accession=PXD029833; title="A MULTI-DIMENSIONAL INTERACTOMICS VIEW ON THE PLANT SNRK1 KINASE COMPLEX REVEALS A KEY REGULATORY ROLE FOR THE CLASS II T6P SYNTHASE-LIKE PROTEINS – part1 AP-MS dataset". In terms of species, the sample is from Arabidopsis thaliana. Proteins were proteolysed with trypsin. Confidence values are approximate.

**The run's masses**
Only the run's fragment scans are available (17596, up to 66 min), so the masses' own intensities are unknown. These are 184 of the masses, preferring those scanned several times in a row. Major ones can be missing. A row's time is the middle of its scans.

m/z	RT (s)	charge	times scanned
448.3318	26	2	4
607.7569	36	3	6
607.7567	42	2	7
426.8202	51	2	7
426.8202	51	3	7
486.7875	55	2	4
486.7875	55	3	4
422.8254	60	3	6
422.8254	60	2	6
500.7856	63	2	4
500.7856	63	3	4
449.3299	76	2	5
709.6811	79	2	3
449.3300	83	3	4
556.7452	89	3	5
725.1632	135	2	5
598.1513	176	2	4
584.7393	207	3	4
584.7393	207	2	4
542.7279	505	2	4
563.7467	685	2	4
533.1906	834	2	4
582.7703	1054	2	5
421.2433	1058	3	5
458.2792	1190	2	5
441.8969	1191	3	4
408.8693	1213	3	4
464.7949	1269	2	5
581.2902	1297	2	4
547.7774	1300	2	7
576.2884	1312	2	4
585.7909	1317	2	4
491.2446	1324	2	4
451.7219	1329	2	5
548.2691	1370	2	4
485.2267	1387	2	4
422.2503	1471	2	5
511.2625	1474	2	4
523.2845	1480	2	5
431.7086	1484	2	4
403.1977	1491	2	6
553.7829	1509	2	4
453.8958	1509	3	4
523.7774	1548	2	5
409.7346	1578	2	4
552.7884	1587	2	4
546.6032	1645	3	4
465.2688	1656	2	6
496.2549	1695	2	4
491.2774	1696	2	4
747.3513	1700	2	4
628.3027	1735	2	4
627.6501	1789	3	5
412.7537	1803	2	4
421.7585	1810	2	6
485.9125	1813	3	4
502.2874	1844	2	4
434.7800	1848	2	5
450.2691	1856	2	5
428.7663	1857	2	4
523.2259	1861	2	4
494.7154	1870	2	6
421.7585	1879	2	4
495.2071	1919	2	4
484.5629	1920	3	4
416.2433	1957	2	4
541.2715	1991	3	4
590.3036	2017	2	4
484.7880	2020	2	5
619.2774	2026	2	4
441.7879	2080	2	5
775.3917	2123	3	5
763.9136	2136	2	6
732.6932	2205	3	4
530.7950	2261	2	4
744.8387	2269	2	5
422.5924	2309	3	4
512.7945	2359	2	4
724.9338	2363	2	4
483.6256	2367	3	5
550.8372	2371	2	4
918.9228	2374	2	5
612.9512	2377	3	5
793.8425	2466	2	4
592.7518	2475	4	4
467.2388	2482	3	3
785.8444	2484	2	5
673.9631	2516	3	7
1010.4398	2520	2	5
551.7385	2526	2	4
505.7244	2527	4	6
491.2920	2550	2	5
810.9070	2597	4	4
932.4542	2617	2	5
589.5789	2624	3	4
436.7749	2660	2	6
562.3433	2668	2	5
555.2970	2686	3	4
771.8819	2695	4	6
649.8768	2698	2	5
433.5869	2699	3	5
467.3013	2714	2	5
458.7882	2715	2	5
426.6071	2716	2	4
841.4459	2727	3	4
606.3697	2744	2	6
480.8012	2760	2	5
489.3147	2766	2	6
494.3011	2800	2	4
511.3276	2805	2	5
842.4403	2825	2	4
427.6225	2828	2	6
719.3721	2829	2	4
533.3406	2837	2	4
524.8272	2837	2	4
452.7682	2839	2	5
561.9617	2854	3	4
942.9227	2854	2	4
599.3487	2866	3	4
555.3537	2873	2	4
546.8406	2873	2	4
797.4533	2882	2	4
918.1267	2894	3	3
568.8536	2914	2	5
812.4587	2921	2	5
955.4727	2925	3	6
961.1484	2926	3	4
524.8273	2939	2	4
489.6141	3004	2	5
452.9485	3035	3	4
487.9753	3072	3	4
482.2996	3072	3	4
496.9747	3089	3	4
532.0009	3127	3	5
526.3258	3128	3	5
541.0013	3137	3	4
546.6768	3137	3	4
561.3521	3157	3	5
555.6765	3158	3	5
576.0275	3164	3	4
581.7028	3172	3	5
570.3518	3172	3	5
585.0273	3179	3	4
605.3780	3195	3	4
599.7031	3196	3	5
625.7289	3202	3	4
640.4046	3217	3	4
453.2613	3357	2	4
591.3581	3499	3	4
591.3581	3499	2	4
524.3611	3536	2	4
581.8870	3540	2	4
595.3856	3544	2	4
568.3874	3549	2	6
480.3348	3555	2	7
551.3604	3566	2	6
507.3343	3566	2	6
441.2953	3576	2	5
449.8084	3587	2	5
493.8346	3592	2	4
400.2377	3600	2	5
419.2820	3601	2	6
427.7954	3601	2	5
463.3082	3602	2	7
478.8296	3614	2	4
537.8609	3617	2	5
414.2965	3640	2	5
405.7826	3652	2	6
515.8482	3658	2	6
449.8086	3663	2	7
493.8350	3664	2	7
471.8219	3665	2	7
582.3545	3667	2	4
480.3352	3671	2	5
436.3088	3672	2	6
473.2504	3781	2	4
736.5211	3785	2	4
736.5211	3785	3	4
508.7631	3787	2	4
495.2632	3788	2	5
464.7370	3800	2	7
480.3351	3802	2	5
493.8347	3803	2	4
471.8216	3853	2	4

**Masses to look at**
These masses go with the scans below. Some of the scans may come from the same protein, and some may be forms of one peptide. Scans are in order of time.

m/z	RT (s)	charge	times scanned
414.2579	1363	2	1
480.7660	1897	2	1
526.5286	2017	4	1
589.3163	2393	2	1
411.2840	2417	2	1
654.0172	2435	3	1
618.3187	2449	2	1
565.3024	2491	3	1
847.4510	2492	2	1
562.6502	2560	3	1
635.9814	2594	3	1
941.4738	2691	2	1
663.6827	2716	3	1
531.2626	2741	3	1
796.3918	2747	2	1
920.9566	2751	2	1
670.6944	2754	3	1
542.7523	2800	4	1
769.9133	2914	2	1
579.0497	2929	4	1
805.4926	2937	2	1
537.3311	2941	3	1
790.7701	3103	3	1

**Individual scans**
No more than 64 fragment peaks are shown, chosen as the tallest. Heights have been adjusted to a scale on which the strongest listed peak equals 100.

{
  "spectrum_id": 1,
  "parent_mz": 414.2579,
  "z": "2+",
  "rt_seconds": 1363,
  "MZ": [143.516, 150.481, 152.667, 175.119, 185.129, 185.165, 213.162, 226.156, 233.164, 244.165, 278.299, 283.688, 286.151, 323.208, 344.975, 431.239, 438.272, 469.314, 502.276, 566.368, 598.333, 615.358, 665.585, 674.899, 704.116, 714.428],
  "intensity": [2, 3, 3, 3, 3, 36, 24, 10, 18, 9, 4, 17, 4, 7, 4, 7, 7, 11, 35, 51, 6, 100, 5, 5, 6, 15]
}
Top hit: LVLAQQR [near certain]
Protein: F2J6.13 protein (F2J6.13, Q9MA68)
Fragment annotation:
m/z 175.119: y1+
m/z 185.129: internal LA
m/z 185.165: a2+
m/z 213.162: b2+
m/z 286.151: y2-NH3+
m/z 431.239: y3+
m/z 502.276: y4+
m/z 598.333: y5-NH3+
m/z 615.358: y5+
m/z 714.428: y6+

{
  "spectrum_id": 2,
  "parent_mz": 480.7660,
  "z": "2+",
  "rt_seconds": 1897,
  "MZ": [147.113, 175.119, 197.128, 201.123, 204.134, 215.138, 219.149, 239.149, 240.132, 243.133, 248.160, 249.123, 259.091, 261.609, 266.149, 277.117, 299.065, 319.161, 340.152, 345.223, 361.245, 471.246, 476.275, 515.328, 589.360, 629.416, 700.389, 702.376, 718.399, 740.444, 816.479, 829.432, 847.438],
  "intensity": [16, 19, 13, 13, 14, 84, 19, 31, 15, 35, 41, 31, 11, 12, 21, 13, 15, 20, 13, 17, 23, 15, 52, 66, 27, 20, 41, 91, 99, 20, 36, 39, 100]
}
Top hit: IEELDITK [near certain]
Protein: Chromo domain-containing protein LHP1 (LHP1, Q946J8)
Fragment annotation:
m/z 147.113: y1+
m/z 215.138: a2+
m/z 243.133: b2+
m/z 248.160: y2+
m/z 259.091: internal EE
m/z 361.245: y3+
m/z 471.246: internal ELDI
m/z 476.275: y4+
m/z 589.360: y5+
m/z 700.389: y6-H2O+
m/z 718.399: y6+
m/z 829.432: y7-H2O+
m/z 847.438: y7+

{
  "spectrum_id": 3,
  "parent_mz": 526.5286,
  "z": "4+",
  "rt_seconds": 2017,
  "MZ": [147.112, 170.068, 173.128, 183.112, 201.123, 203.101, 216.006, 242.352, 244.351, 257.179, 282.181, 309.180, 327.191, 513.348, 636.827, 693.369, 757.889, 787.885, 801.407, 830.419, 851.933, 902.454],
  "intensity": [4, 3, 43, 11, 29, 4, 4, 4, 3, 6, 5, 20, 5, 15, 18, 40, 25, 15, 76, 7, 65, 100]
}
Top hit: VTVTTSEISREEEEPIRK [near certain]
Protein: Ribosomal RNA-processing protein 17 (At1g11240, A0A654E8Y1)
Fragment annotation:
m/z 147.112: y1+
m/z 173.128: a2+
m/z 183.112: b2-H2O+
m/z 201.123: b2+
m/z 203.101: internal TT
m/z 257.179: y4++
m/z 282.181: b3-H2O+
m/z 513.348: y4+
m/z 636.827: y10++
m/z 693.369: y11++
m/z 757.889: y12++
m/z 801.407: y13++
m/z 851.933: y14++
m/z 902.454: y15++

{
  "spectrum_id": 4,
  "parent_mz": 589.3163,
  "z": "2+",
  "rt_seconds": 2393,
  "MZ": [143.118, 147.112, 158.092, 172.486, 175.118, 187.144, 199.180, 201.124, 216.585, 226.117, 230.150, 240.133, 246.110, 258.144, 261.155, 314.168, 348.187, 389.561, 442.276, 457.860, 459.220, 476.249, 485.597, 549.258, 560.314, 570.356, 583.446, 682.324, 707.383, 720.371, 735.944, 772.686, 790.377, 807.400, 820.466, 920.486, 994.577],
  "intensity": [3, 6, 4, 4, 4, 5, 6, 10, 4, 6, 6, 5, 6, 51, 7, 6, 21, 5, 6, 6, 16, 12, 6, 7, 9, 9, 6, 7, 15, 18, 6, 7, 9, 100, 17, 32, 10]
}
Top hit: SGLISMIQSNK [near certain]
Protein: F2J6.11 protein (F2J6.11, Q9MA70)
Fragment annotation:
m/z 147.112: y1+
m/z 201.124: internal IS
m/z 230.150: a3+
m/z 240.133: b3-H2O+
m/z 258.144: b3+
m/z 261.155: y2+
m/z 348.187: y3+
m/z 459.220: y4-NH3+
m/z 476.249: y4+
m/z 720.371: y6+
m/z 790.377: y7-NH3+
m/z 807.400: y7+
m/z 920.486: y8+
Apparently also in the isolation window: SGTILFGSQLR (2+, m/z 589.83): y1+ 175.118, b3+ 246.110, y5+ 560.314, y6+ 707.383, y7+ 820.466

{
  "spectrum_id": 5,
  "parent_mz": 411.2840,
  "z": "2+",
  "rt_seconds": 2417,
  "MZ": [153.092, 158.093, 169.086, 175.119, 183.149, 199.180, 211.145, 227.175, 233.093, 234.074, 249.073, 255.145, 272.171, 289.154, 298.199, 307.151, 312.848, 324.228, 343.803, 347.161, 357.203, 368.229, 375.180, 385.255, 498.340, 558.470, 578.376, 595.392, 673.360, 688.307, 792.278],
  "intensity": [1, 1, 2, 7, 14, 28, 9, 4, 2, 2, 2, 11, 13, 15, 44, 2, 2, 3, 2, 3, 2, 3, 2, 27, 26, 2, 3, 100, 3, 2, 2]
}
Top hit: IIPLLPR [near certain]
Protein: Ribosomal protein L1p/L10e family (T20N10_10, Q9LXT5)
Fragment annotation:
m/z 158.093: y1-NH3+
m/z 175.119: y1+
m/z 183.149: internal IP-CO
m/z 199.180: a2+
m/z 211.145: internal IP
m/z 227.175: b2+
m/z 255.145: y2-NH3+
m/z 272.171: y2+
m/z 298.199: y5++
m/z 324.228: b3+
m/z 368.229: y3-NH3+
m/z 385.255: y3+
m/z 498.340: y4+
m/z 595.392: y5+

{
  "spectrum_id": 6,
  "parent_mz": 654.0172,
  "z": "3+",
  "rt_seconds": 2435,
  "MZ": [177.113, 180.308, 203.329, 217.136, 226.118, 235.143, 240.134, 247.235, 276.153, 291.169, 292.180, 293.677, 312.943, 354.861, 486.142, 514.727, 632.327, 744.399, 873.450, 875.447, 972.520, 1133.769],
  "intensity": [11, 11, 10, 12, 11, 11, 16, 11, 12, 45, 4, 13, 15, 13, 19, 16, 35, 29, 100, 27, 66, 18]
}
Top hit: YLRVPDEVIDKVQEEK [very likely]
Protein: Sm-like protein LSM4 (LSM4, F4K4E3)
Fragment annotation:
m/z 217.136: b3++
m/z 276.153: y2+
m/z 632.327: y5+
m/z 744.399: b6+
m/z 873.450: b7+
m/z 875.447: y7+
m/z 972.520: b8+

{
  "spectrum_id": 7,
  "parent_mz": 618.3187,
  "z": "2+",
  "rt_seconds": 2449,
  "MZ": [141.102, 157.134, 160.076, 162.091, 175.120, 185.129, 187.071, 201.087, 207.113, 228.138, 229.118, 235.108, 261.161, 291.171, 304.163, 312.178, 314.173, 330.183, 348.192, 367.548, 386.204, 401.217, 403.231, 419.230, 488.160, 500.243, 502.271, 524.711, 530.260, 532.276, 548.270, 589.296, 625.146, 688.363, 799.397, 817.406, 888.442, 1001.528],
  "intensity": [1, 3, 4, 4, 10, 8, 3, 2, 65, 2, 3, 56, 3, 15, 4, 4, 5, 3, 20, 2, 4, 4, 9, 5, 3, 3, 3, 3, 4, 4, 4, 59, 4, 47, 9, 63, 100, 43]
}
Top hit: SFLAEVGEVER [near certain]
Protein: Chaperone DnaJ-domain superfamily protein (At5g22080, Q9C580)
Fragment annotation:
m/z 157.134: internal LA-CO
m/z 175.120: y1+
m/z 185.129: internal LA
m/z 187.071: internal GE
m/z 201.087: internal AE
m/z 207.113: a2+
m/z 229.118: internal EV
m/z 235.108: b2+
m/z 261.161: internal FL
m/z 304.163: y2+
m/z 314.173: internal LAE
m/z 330.183: b3-H2O+
m/z 348.192: b3+
m/z 386.204: y3-NH3+
m/z 401.217: b4-H2O+
m/z 403.231: y3+
m/z 419.230: b4+
m/z 530.260: b5-H2O+
m/z 532.276: y4+
m/z 548.270: b5+
m/z 589.296: y5+
m/z 688.363: y6+
m/z 799.397: y7-H2O+
m/z 817.406: y7+
m/z 888.442: y8+
m/z 1001.528: y9+

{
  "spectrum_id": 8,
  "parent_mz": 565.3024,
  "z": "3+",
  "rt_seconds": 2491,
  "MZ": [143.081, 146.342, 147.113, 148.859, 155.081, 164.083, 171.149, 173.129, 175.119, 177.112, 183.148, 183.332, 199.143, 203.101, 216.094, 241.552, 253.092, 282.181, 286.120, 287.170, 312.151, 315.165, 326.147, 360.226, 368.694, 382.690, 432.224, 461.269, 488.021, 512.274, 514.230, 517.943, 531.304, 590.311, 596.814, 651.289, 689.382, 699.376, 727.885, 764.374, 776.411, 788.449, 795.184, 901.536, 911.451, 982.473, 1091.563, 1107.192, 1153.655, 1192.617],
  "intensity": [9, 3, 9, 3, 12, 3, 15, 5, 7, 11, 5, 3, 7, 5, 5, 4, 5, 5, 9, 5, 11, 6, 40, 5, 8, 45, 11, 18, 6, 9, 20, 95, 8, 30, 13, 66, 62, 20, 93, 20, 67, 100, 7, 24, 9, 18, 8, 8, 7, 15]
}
Top hit: AAPGMLDHIVVETGGVK [near certain]
Protein: Ribosome-recycling factor, chloroplastic (F28J7.13, Q9SGJ1)
Fragment annotation:
m/z 143.081: b2+
m/z 147.113: y1+
m/z 155.081: internal PG
m/z 171.149: internal VV-CO
m/z 199.143: internal VV
m/z 253.092: internal DH
m/z 286.120: internal PGM
m/z 315.165: internal TGGV
m/z 360.226: y4+
m/z 461.269: y5+
m/z 514.230: internal PGMLD
m/z 517.943: y15+++
m/z 590.311: y6+
m/z 651.289: internal PGMLDH
m/z 689.382: y7+
m/z 699.376: y13++
m/z 727.885: y14++
m/z 776.411: y15++
m/z 788.449: y8+
m/z 901.536: y9+

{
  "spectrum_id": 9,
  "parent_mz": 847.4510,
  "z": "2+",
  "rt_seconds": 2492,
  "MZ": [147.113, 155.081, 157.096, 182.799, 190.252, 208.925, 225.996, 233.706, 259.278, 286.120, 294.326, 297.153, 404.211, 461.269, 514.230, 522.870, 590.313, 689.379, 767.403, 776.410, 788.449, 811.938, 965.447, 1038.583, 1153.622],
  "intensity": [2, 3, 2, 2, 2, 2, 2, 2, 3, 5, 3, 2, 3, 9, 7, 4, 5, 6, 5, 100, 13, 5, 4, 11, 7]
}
The same neutral mass as scan 8, at another charge and at about the same time. Shared peaks include that scan's y1+, y5+, y6+, y7+, y8+ and y15++.
Top hit: AAPGMLDHIVVETGGVK [near certain]
Protein: Ribosome-recycling factor, chloroplastic (F28J7.13, Q9SGJ1)
Fragment annotation:
m/z 147.113: y1+
m/z 155.081: internal PG
m/z 157.096: internal GV
m/z 286.120: internal PGM
m/z 297.153: b4+
m/z 461.269: y5+
m/z 514.230: internal PGMLD
m/z 590.313: y6+
m/z 689.379: y7+
m/z 767.403: y15-H2O++
m/z 776.410: y15++
m/z 788.449: y8+
m/z 811.938: y16++
m/z 1038.583: y10+
m/z 1153.622: y11+

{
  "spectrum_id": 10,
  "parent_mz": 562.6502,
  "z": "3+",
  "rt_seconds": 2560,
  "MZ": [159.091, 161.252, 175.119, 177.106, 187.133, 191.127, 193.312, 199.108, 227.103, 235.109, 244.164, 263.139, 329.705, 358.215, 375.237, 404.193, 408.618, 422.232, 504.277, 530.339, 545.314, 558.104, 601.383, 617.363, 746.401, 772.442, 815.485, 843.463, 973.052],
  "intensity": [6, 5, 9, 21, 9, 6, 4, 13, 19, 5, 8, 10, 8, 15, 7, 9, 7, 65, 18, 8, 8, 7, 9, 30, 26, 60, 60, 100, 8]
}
Top hit: RFLIAGGGAPEIELSR [near certain]
Protein: T-complex protein 1 subunit delta (CCT4, Q9LV21)
Fragment annotation:
m/z 175.119: y1+
m/z 199.108: internal PE-CO
m/z 227.103: internal PE
m/z 329.705: b6++
m/z 358.215: b7++
m/z 375.237: y3+
m/z 422.232: y7++
m/z 504.277: y4+
m/z 530.339: b4+
m/z 601.383: b5+
m/z 617.363: y5+
m/z 746.401: y6+
m/z 772.442: b8+
m/z 843.463: y7+

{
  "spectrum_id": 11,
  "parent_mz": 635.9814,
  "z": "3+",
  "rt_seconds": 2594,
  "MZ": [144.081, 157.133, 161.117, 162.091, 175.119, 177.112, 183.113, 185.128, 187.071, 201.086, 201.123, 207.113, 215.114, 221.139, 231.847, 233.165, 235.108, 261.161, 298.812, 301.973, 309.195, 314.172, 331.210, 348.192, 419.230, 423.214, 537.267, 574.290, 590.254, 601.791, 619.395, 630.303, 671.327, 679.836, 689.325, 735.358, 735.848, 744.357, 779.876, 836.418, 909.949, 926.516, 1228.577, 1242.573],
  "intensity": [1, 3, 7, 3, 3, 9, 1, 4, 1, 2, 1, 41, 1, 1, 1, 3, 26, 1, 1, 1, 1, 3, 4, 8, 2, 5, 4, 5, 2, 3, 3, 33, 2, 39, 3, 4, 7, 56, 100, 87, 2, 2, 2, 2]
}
Against scan 7, the neutral mass is about 670.30 Da heavier. Shared peaks include scan 7's b2+, b3+, b4+ and y1+.
Top hit: SFLAEVGEVERDNEVGR [near certain]
Protein: Chaperone DnaJ-domain superfamily protein (At5g22080, Q9C580)
Fragment annotation:
m/z 157.133: internal LA-CO
m/z 175.119: y1+
m/z 185.128: internal LA
m/z 187.071: internal GE
m/z 201.086: internal AE
m/z 207.113: a2+
m/z 215.114: y2-NH3+
m/z 233.165: internal FL-CO
m/z 235.108: b2+
m/z 261.161: internal FL
m/z 314.172: internal LAE
m/z 331.210: y3+
m/z 348.192: b3+
m/z 419.230: b4+
m/z 423.214: y7++
m/z 537.267: y9++
m/z 574.290: y5+
m/z 601.791: y10++
m/z 630.303: y11++
m/z 671.327: y12-NH3++
m/z 679.836: y12++
m/z 689.325: y6+
m/z 735.358: y13-H2O++
m/z 735.848: y13-NH3++
m/z 744.357: y13++
m/z 779.876: y14++
m/z 836.418: y15++
m/z 909.949: y16++
m/z 1242.573: y11-NH3+

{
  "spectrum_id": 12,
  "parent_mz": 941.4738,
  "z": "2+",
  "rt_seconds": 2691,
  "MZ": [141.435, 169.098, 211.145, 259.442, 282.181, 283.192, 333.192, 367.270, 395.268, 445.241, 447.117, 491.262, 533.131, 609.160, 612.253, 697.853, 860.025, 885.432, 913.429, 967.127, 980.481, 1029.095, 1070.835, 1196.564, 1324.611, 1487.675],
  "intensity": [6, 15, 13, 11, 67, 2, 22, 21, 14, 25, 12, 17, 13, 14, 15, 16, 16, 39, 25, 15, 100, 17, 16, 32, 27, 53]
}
Top hit: IPALYQTDPSGTFSAWK [near certain]
Protein: Proteasome subunit alpha type-7-A (PAD1, P30186)
Fragment annotation:
m/z 169.098: internal PA
m/z 211.145: b2+
m/z 282.181: b3+
m/z 333.192: y2+
m/z 367.270: a4+
m/z 395.268: b4+
m/z 445.241: internal PALY
m/z 491.262: y4+
m/z 885.432: b8-NH3+
m/z 980.481: y9+
m/z 1196.564: y11+
m/z 1324.611: y12+
m/z 1487.675: y13+

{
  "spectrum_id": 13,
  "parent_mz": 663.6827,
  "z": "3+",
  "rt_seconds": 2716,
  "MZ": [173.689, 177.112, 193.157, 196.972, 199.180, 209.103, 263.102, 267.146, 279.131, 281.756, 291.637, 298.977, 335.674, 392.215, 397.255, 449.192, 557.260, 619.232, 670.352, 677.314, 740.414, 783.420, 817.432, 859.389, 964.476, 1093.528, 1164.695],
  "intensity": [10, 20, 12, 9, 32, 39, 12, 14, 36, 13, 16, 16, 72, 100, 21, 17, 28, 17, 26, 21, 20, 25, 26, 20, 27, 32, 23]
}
Top hit: AHNPHLLIEFYEQHLK [near certain]
Protein: Chromo domain-containing protein LHP1 (LHP1, Q946J8)
Fragment annotation:
m/z 209.103: b2+
m/z 279.131: b5++
m/z 335.674: b6++
m/z 392.215: b7++
m/z 397.255: y3+
m/z 557.260: b5+
m/z 670.352: b6+
m/z 783.420: b7+
m/z 817.432: y6+
m/z 964.476: y7+
m/z 1093.528: y8+

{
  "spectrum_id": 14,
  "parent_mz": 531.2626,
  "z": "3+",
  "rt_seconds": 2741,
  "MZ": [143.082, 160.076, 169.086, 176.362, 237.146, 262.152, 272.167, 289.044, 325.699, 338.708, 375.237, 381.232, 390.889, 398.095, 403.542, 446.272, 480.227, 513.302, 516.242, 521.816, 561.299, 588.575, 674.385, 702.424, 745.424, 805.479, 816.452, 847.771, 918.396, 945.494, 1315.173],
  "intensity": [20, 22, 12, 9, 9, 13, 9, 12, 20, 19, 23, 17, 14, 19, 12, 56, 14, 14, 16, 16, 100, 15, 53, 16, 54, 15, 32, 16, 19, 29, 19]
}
Top hit: AAASSQMEAAIDALSR [near certain]
Protein: Ribosome-recycling factor, chloroplastic (F28J7.13, Q9SGJ1)
Fragment annotation:
m/z 143.082: b2+
m/z 262.152: y2+
m/z 375.237: y3+
m/z 446.272: y4+
m/z 516.242: b6+
m/z 561.299: y5+
m/z 674.385: y6+
m/z 745.424: y7+
m/z 816.452: y8+
m/z 918.396: b10+
m/z 945.494: y9+

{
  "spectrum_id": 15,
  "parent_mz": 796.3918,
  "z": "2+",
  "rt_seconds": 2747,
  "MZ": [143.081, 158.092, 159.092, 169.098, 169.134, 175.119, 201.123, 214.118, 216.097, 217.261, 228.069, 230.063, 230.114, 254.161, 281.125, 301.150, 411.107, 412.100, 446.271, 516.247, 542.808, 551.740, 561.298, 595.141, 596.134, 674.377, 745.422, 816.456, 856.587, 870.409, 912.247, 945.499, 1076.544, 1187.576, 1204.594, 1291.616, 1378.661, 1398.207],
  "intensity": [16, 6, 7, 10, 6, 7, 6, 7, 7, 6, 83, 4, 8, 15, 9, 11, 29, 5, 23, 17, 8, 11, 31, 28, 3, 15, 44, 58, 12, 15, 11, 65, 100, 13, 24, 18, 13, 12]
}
Same neutral mass as scan 14, at another charge and at about the same time. Shared peaks include scan 14's b2+, y4+, y5+, y6+, y7+, y8+ and y9+.
Top hit: AAASSQMEAAIDALSR [near certain]
Protein: Ribosome-recycling factor, chloroplastic (F28J7.13, Q9SGJ1)
Fragment annotation:
m/z 143.081: b2+
m/z 158.092: y1-NH3+
m/z 175.119: y1+
m/z 201.123: internal LS
m/z 214.118: b3+
m/z 216.097: internal SQ
m/z 230.114: internal AAS
m/z 301.150: b4+
m/z 446.271: y4+
m/z 561.298: y5+
m/z 674.377: y6+
m/z 745.422: y7+
m/z 816.456: y8+
m/z 945.499: y9+
m/z 1076.544: y10+
m/z 1187.576: y11-NH3+
m/z 1204.594: y11+
m/z 1378.661: y13+

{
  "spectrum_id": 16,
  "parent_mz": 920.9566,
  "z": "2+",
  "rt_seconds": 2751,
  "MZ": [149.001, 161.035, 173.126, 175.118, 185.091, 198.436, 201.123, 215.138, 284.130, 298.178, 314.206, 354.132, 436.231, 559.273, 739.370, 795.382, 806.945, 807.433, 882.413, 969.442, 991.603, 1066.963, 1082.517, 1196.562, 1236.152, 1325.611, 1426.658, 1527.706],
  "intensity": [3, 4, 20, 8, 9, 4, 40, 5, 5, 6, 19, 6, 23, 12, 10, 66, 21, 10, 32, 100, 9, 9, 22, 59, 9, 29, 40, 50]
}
Top hit: SIITTENLSSPFDFNR [near certain]
Protein: Probable calcium-binding protein CML14 (CML14, Q8VZ50)
Fragment annotation:
m/z 173.126: a2+
m/z 175.118: y1+
m/z 185.091: internal SP
m/z 201.123: b2+
m/z 215.138: internal IT
m/z 314.206: b3+
m/z 436.231: y3+
m/z 795.382: y6+
m/z 882.413: y7+
m/z 969.442: y8+
m/z 1082.517: y9+
m/z 1196.562: y10+
m/z 1325.611: y11+
m/z 1426.658: y12+
m/z 1527.706: y13+

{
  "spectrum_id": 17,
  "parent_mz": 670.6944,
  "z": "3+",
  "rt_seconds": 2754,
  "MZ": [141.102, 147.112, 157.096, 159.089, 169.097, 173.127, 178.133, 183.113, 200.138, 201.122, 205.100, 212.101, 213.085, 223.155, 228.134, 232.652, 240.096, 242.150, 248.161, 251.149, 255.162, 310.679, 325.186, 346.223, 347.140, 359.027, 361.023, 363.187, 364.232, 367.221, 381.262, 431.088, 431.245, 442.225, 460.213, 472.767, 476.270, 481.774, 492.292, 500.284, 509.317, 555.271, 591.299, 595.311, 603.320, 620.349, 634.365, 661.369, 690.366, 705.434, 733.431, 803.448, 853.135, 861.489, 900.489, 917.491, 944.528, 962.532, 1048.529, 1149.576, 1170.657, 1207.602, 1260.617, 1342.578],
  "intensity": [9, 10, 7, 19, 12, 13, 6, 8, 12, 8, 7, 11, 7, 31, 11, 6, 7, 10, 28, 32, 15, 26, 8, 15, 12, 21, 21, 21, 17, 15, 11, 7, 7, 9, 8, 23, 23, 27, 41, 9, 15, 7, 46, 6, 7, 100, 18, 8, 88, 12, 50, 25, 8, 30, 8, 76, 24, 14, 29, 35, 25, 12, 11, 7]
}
Top hit: HILQQLQTMNIVDLDTK [near certain]
Protein: Small ribosomal subunit protein eS19x (RPS19C, Q9FNP8)
Fragment annotation:
m/z 147.112: y1+
m/z 200.138: internal NI-CO
m/z 223.155: a2+
m/z 228.134: internal NI
m/z 242.150: internal LQ
m/z 248.161: y2+
m/z 251.149: b2+
m/z 310.679: b5++
m/z 346.223: b3-H2O+
m/z 347.140: internal TMN
m/z 363.187: y3+
m/z 364.232: b3+
m/z 367.221: b6++
m/z 431.245: b7++
m/z 442.225: internal NIVD
m/z 472.767: b8-H2O++
m/z 476.270: y4+
m/z 481.774: b8++
m/z 492.292: b4+
m/z 591.299: y5+
m/z 595.311: b10-H2O++
m/z 603.320: b5-NH3+
m/z 620.349: b5+
m/z 690.366: y6+
m/z 705.434: a6+
m/z 733.431: b6+
m/z 803.448: y7+
m/z 861.489: b7+
m/z 917.491: y8+
m/z 944.528: b8-H2O+
m/z 962.532: b8+
m/z 1048.529: y9+
m/z 1149.576: y10+
m/z 1260.617: y11-NH3+

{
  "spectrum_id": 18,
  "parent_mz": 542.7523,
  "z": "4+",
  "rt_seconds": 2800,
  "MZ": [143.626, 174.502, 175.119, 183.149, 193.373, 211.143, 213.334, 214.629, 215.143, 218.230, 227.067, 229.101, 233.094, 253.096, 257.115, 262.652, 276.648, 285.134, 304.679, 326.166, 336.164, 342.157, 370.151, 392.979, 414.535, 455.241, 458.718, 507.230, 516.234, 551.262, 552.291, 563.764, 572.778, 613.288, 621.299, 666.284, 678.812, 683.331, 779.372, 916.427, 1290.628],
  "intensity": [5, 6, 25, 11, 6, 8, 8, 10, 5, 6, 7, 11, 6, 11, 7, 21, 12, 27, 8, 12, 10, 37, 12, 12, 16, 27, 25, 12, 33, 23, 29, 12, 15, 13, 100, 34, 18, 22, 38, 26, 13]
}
Top hit: FHGLPMEDPLDHLDNFDR [near certain]
Protein: F2J6.11 protein (F2J6.11, Q9MA70)
Fragment annotation:
m/z 175.119: y1+
m/z 183.149: internal LP-CO
m/z 211.143: internal LP
m/z 229.101: internal PM
m/z 253.096: internal DH
m/z 276.648: b5++
m/z 285.134: b2+
m/z 342.157: b3+
m/z 414.535: y10+++
m/z 455.241: b4+
m/z 458.718: y7++
m/z 507.230: y8-H2O++
m/z 516.234: y8++
m/z 551.262: y4+
m/z 552.291: b5+
m/z 563.764: y9-H2O++
m/z 572.778: y9++
m/z 621.299: y10++
m/z 666.284: y5+
m/z 678.812: y11++
m/z 683.331: b6+
m/z 779.372: y6+
m/z 916.427: y7+

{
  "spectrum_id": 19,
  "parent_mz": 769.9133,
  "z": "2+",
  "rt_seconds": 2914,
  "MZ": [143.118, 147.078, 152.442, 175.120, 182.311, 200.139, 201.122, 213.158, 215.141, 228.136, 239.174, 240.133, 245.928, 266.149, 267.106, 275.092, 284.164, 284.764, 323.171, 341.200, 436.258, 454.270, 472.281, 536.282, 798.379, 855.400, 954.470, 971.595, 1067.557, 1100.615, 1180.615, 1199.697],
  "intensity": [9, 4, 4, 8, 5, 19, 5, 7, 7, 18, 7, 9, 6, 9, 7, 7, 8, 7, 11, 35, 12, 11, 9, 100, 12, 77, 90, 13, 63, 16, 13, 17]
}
Top hit: GLSTLIVGFDPYTR [near certain]
Protein: Proteasome subunit alpha type-7-A (PAD1, P30186)
Fragment annotation:
m/z 143.118: a2+
m/z 175.120: y1+
m/z 201.122: internal LS
m/z 215.141: internal TL
m/z 240.133: b3-H2O+
m/z 454.270: b5-H2O+
m/z 472.281: b5+
m/z 536.282: y4+
m/z 798.379: y6+
m/z 855.400: y7+
m/z 954.470: y8+
m/z 1067.557: y9+
m/z 1100.615: b11+

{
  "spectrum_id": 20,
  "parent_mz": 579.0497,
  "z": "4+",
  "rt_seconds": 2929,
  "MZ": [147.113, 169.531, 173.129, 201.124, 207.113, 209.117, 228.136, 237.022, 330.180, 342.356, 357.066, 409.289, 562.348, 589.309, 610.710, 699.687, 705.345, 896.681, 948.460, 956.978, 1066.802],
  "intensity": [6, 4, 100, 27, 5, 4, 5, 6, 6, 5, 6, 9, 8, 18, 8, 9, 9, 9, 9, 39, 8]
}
Top hit: SLTVSFDEKDLKDFVTGFHK [toss-up]
Protein: Ribosomal RNA-processing protein 17 (At1g11240, A0A654E8Y1), if the peptide is right
Fragment annotation:
m/z 147.113: y1+
m/z 173.129: a2+
m/z 201.124: b2+
m/z 589.309: y5+
m/z 948.460: y16-NH3++
m/z 956.978: y16++

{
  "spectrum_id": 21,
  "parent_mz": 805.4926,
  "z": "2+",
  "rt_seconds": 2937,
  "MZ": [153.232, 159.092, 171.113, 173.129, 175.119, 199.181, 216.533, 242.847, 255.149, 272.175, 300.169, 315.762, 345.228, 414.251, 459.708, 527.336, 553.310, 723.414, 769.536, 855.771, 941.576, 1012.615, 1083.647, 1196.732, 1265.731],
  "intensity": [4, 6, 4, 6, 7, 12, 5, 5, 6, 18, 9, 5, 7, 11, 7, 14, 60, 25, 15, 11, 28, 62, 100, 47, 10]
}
Top hit: KVWIAAGDIVLVGLR [near certain]
Protein: a variant or close relative of Eukaryotic translation initiation factor 4C (MXH1.2, F4K1D3)
Fragment annotation:
m/z 159.092: imm W
m/z 171.113: internal GL
m/z 175.119: y1+
m/z 272.175: internal WI-CO
m/z 300.169: internal WI
m/z 345.228: y3+
m/z 414.251: b3+
m/z 527.336: b4+
m/z 769.536: y7+
m/z 941.576: y9+
m/z 1012.615: y10+
m/z 1083.647: y11+
m/z 1196.732: y12+

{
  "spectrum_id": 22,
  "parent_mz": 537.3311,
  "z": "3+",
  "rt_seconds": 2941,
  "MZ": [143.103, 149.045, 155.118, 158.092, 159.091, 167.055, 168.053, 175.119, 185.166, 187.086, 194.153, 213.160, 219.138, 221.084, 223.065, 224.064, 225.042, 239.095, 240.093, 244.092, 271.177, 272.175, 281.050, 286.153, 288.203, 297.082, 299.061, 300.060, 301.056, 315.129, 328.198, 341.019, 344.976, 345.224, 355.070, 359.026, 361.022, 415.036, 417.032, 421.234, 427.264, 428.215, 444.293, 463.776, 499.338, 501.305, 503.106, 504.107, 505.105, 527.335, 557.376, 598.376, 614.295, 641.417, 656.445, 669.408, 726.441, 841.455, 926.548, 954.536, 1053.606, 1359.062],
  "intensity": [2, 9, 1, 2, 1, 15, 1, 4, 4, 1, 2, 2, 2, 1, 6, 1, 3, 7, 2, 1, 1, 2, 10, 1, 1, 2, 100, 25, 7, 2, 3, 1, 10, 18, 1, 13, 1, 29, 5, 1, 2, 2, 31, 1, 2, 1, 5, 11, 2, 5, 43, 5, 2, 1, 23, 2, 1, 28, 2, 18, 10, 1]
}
Same neutral mass as scan 21, in a different charge state and at about the same time. Shared peaks include that scan's b4+, y1+ and y3+.
Top hit: KVWIAAGDIVLVGLR [near certain]
Protein: a variant or close relative of Eukaryotic translation initiation factor 4C (MXH1.2, F4K1D3)
Fragment annotation:
m/z 158.092: y1-NH3+
m/z 159.091: imm W
m/z 175.119: y1+
m/z 244.092: internal AGD
m/z 271.177: y2-NH3+
m/z 288.203: y2+
m/z 315.129: internal AAGD
m/z 328.198: y3-NH3+
m/z 345.224: y3+
m/z 421.234: b8++
m/z 427.264: y4-NH3+
m/z 444.293: y4+
m/z 499.338: a4+
m/z 527.335: b4+
m/z 557.376: y5+
m/z 598.376: b5+
m/z 641.417: a6+
m/z 656.445: y6+
m/z 669.408: b6+
m/z 841.455: b8+
m/z 926.548: a9+
m/z 954.536: b9+
m/z 1053.606: b10+

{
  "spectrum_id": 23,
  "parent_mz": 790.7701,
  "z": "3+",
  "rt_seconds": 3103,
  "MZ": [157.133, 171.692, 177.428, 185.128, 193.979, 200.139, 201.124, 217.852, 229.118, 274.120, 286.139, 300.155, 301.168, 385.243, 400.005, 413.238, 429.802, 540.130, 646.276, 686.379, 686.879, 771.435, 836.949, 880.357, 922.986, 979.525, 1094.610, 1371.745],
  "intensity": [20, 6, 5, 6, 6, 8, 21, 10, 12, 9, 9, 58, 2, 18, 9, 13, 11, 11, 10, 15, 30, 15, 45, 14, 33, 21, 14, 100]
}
Top hit: AIDILTAMAVPVELTDRDSLVK [very likely]
Protein: T-complex protein 1 subunit delta (CCT4, Q9LV21)
Fragment annotation:
m/z 157.133: a2+
m/z 185.128: b2+
m/z 201.124: internal SL
m/z 229.118: internal ID
m/z 274.120: internal AMA
m/z 300.155: b3+
m/z 385.243: a4+
m/z 413.238: b4+
m/z 686.379: y12++
m/z 771.435: y14++
m/z 836.949: y15++
m/z 922.986: y17++
m/z 979.525: y18++
m/z 1371.745: y12+

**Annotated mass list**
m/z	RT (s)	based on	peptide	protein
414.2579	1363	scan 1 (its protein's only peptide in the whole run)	LVLAQQR	F2J6.13 (rests on one peptide)
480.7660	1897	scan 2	IEELDITK	LHP1
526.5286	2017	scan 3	VTVTTSEISREEEEPIRK	Ribosomal RNA-processing protein 17 (A0A654E8Y1)
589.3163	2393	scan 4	SGLISMIQSNK	F2J6.11
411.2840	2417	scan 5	IIPLLPR	Ribosomal protein L1p/L10e family (Q9LXT5)
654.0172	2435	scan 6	YLRVPDEVIDKVQEEK	LSM4
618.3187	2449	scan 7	SFLAEVGEVER	Chaperone DnaJ-domain superfamily protein (Q9C580)
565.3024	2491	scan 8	AAPGMLDHIVVETGGVK	F28J7.13
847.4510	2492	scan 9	AAPGMLDHIVVETGGVK	F28J7.13
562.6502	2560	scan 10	RFLIAGGGAPEIELSR	CCT4
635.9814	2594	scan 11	SFLAEVGEVERDNEVGR	Chaperone DnaJ-domain superfamily protein (Q9C580)
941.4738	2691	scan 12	IPALYQTDPSGTFSAWK	PAD1
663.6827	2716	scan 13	AHNPHLLIEFYEQHLK	LHP1
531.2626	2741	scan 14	AAASSQMEAAIDALSR	F28J7.13
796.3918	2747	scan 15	AAASSQMEAAIDALSR	F28J7.13
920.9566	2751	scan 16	SIITTENLSSPFDFNR	CML14
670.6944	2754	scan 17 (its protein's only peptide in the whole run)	HILQQLQTMNIVDLDTK	RPS19C (rests on one peptide)
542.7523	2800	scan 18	FHGLPMEDPLDHLDNFDR	F2J6.11
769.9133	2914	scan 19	GLSTLIVGFDPYTR	PAD1
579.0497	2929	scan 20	SLTVSFDEKDLKDFVTGFHK (uncertain)	Ribosomal RNA-processing protein 17 (A0A654E8Y1), if the peptide is right
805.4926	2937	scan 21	KVWIAAGDIVLVGLR	a variant or close relative of MXH1.2
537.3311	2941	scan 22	KVWIAAGDIVLVGLR	a variant or close relative of MXH1.2
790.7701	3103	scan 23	AIDILTAMAVPVELTDRDSLVK	CCT4

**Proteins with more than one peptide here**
- Scans 2 and 13: 2 peptides of Chromo domain-containing protein LHP1 (LHP1, Q946J8). These scans cover residues 377-384 and 425-440 of its 445 residues.
- Scans 4 and 18: 2 peptides of F2J6.11 protein (F2J6.11, Q9MA70). These scans cover residues 79-107 of its 823 residues.
- Scans 7 and 11: 2 peptides of Chaperone DnaJ-domain superfamily protein (At5g22080, Q9C580). These scans cover residues 14-30 of its 246 residues.
- Scans 8, 9, 14 and 15: 2 peptides of Ribosome-recycling factor, chloroplastic (F28J7.13, Q9SGJ1). These scans cover residues 90-105 and 115-131 of its 284 residues.
- Scans 10 and 23: 2 peptides of T-complex protein 1 subunit delta (CCT4, Q9LV21). These scans cover residues 140-161 and 416-431 of its 536 residues.
- Scans 12 and 19: 2 peptides of Proteasome subunit alpha type-7-A (PAD1, P30186). These scans cover residues 129-159 of its 250 residues.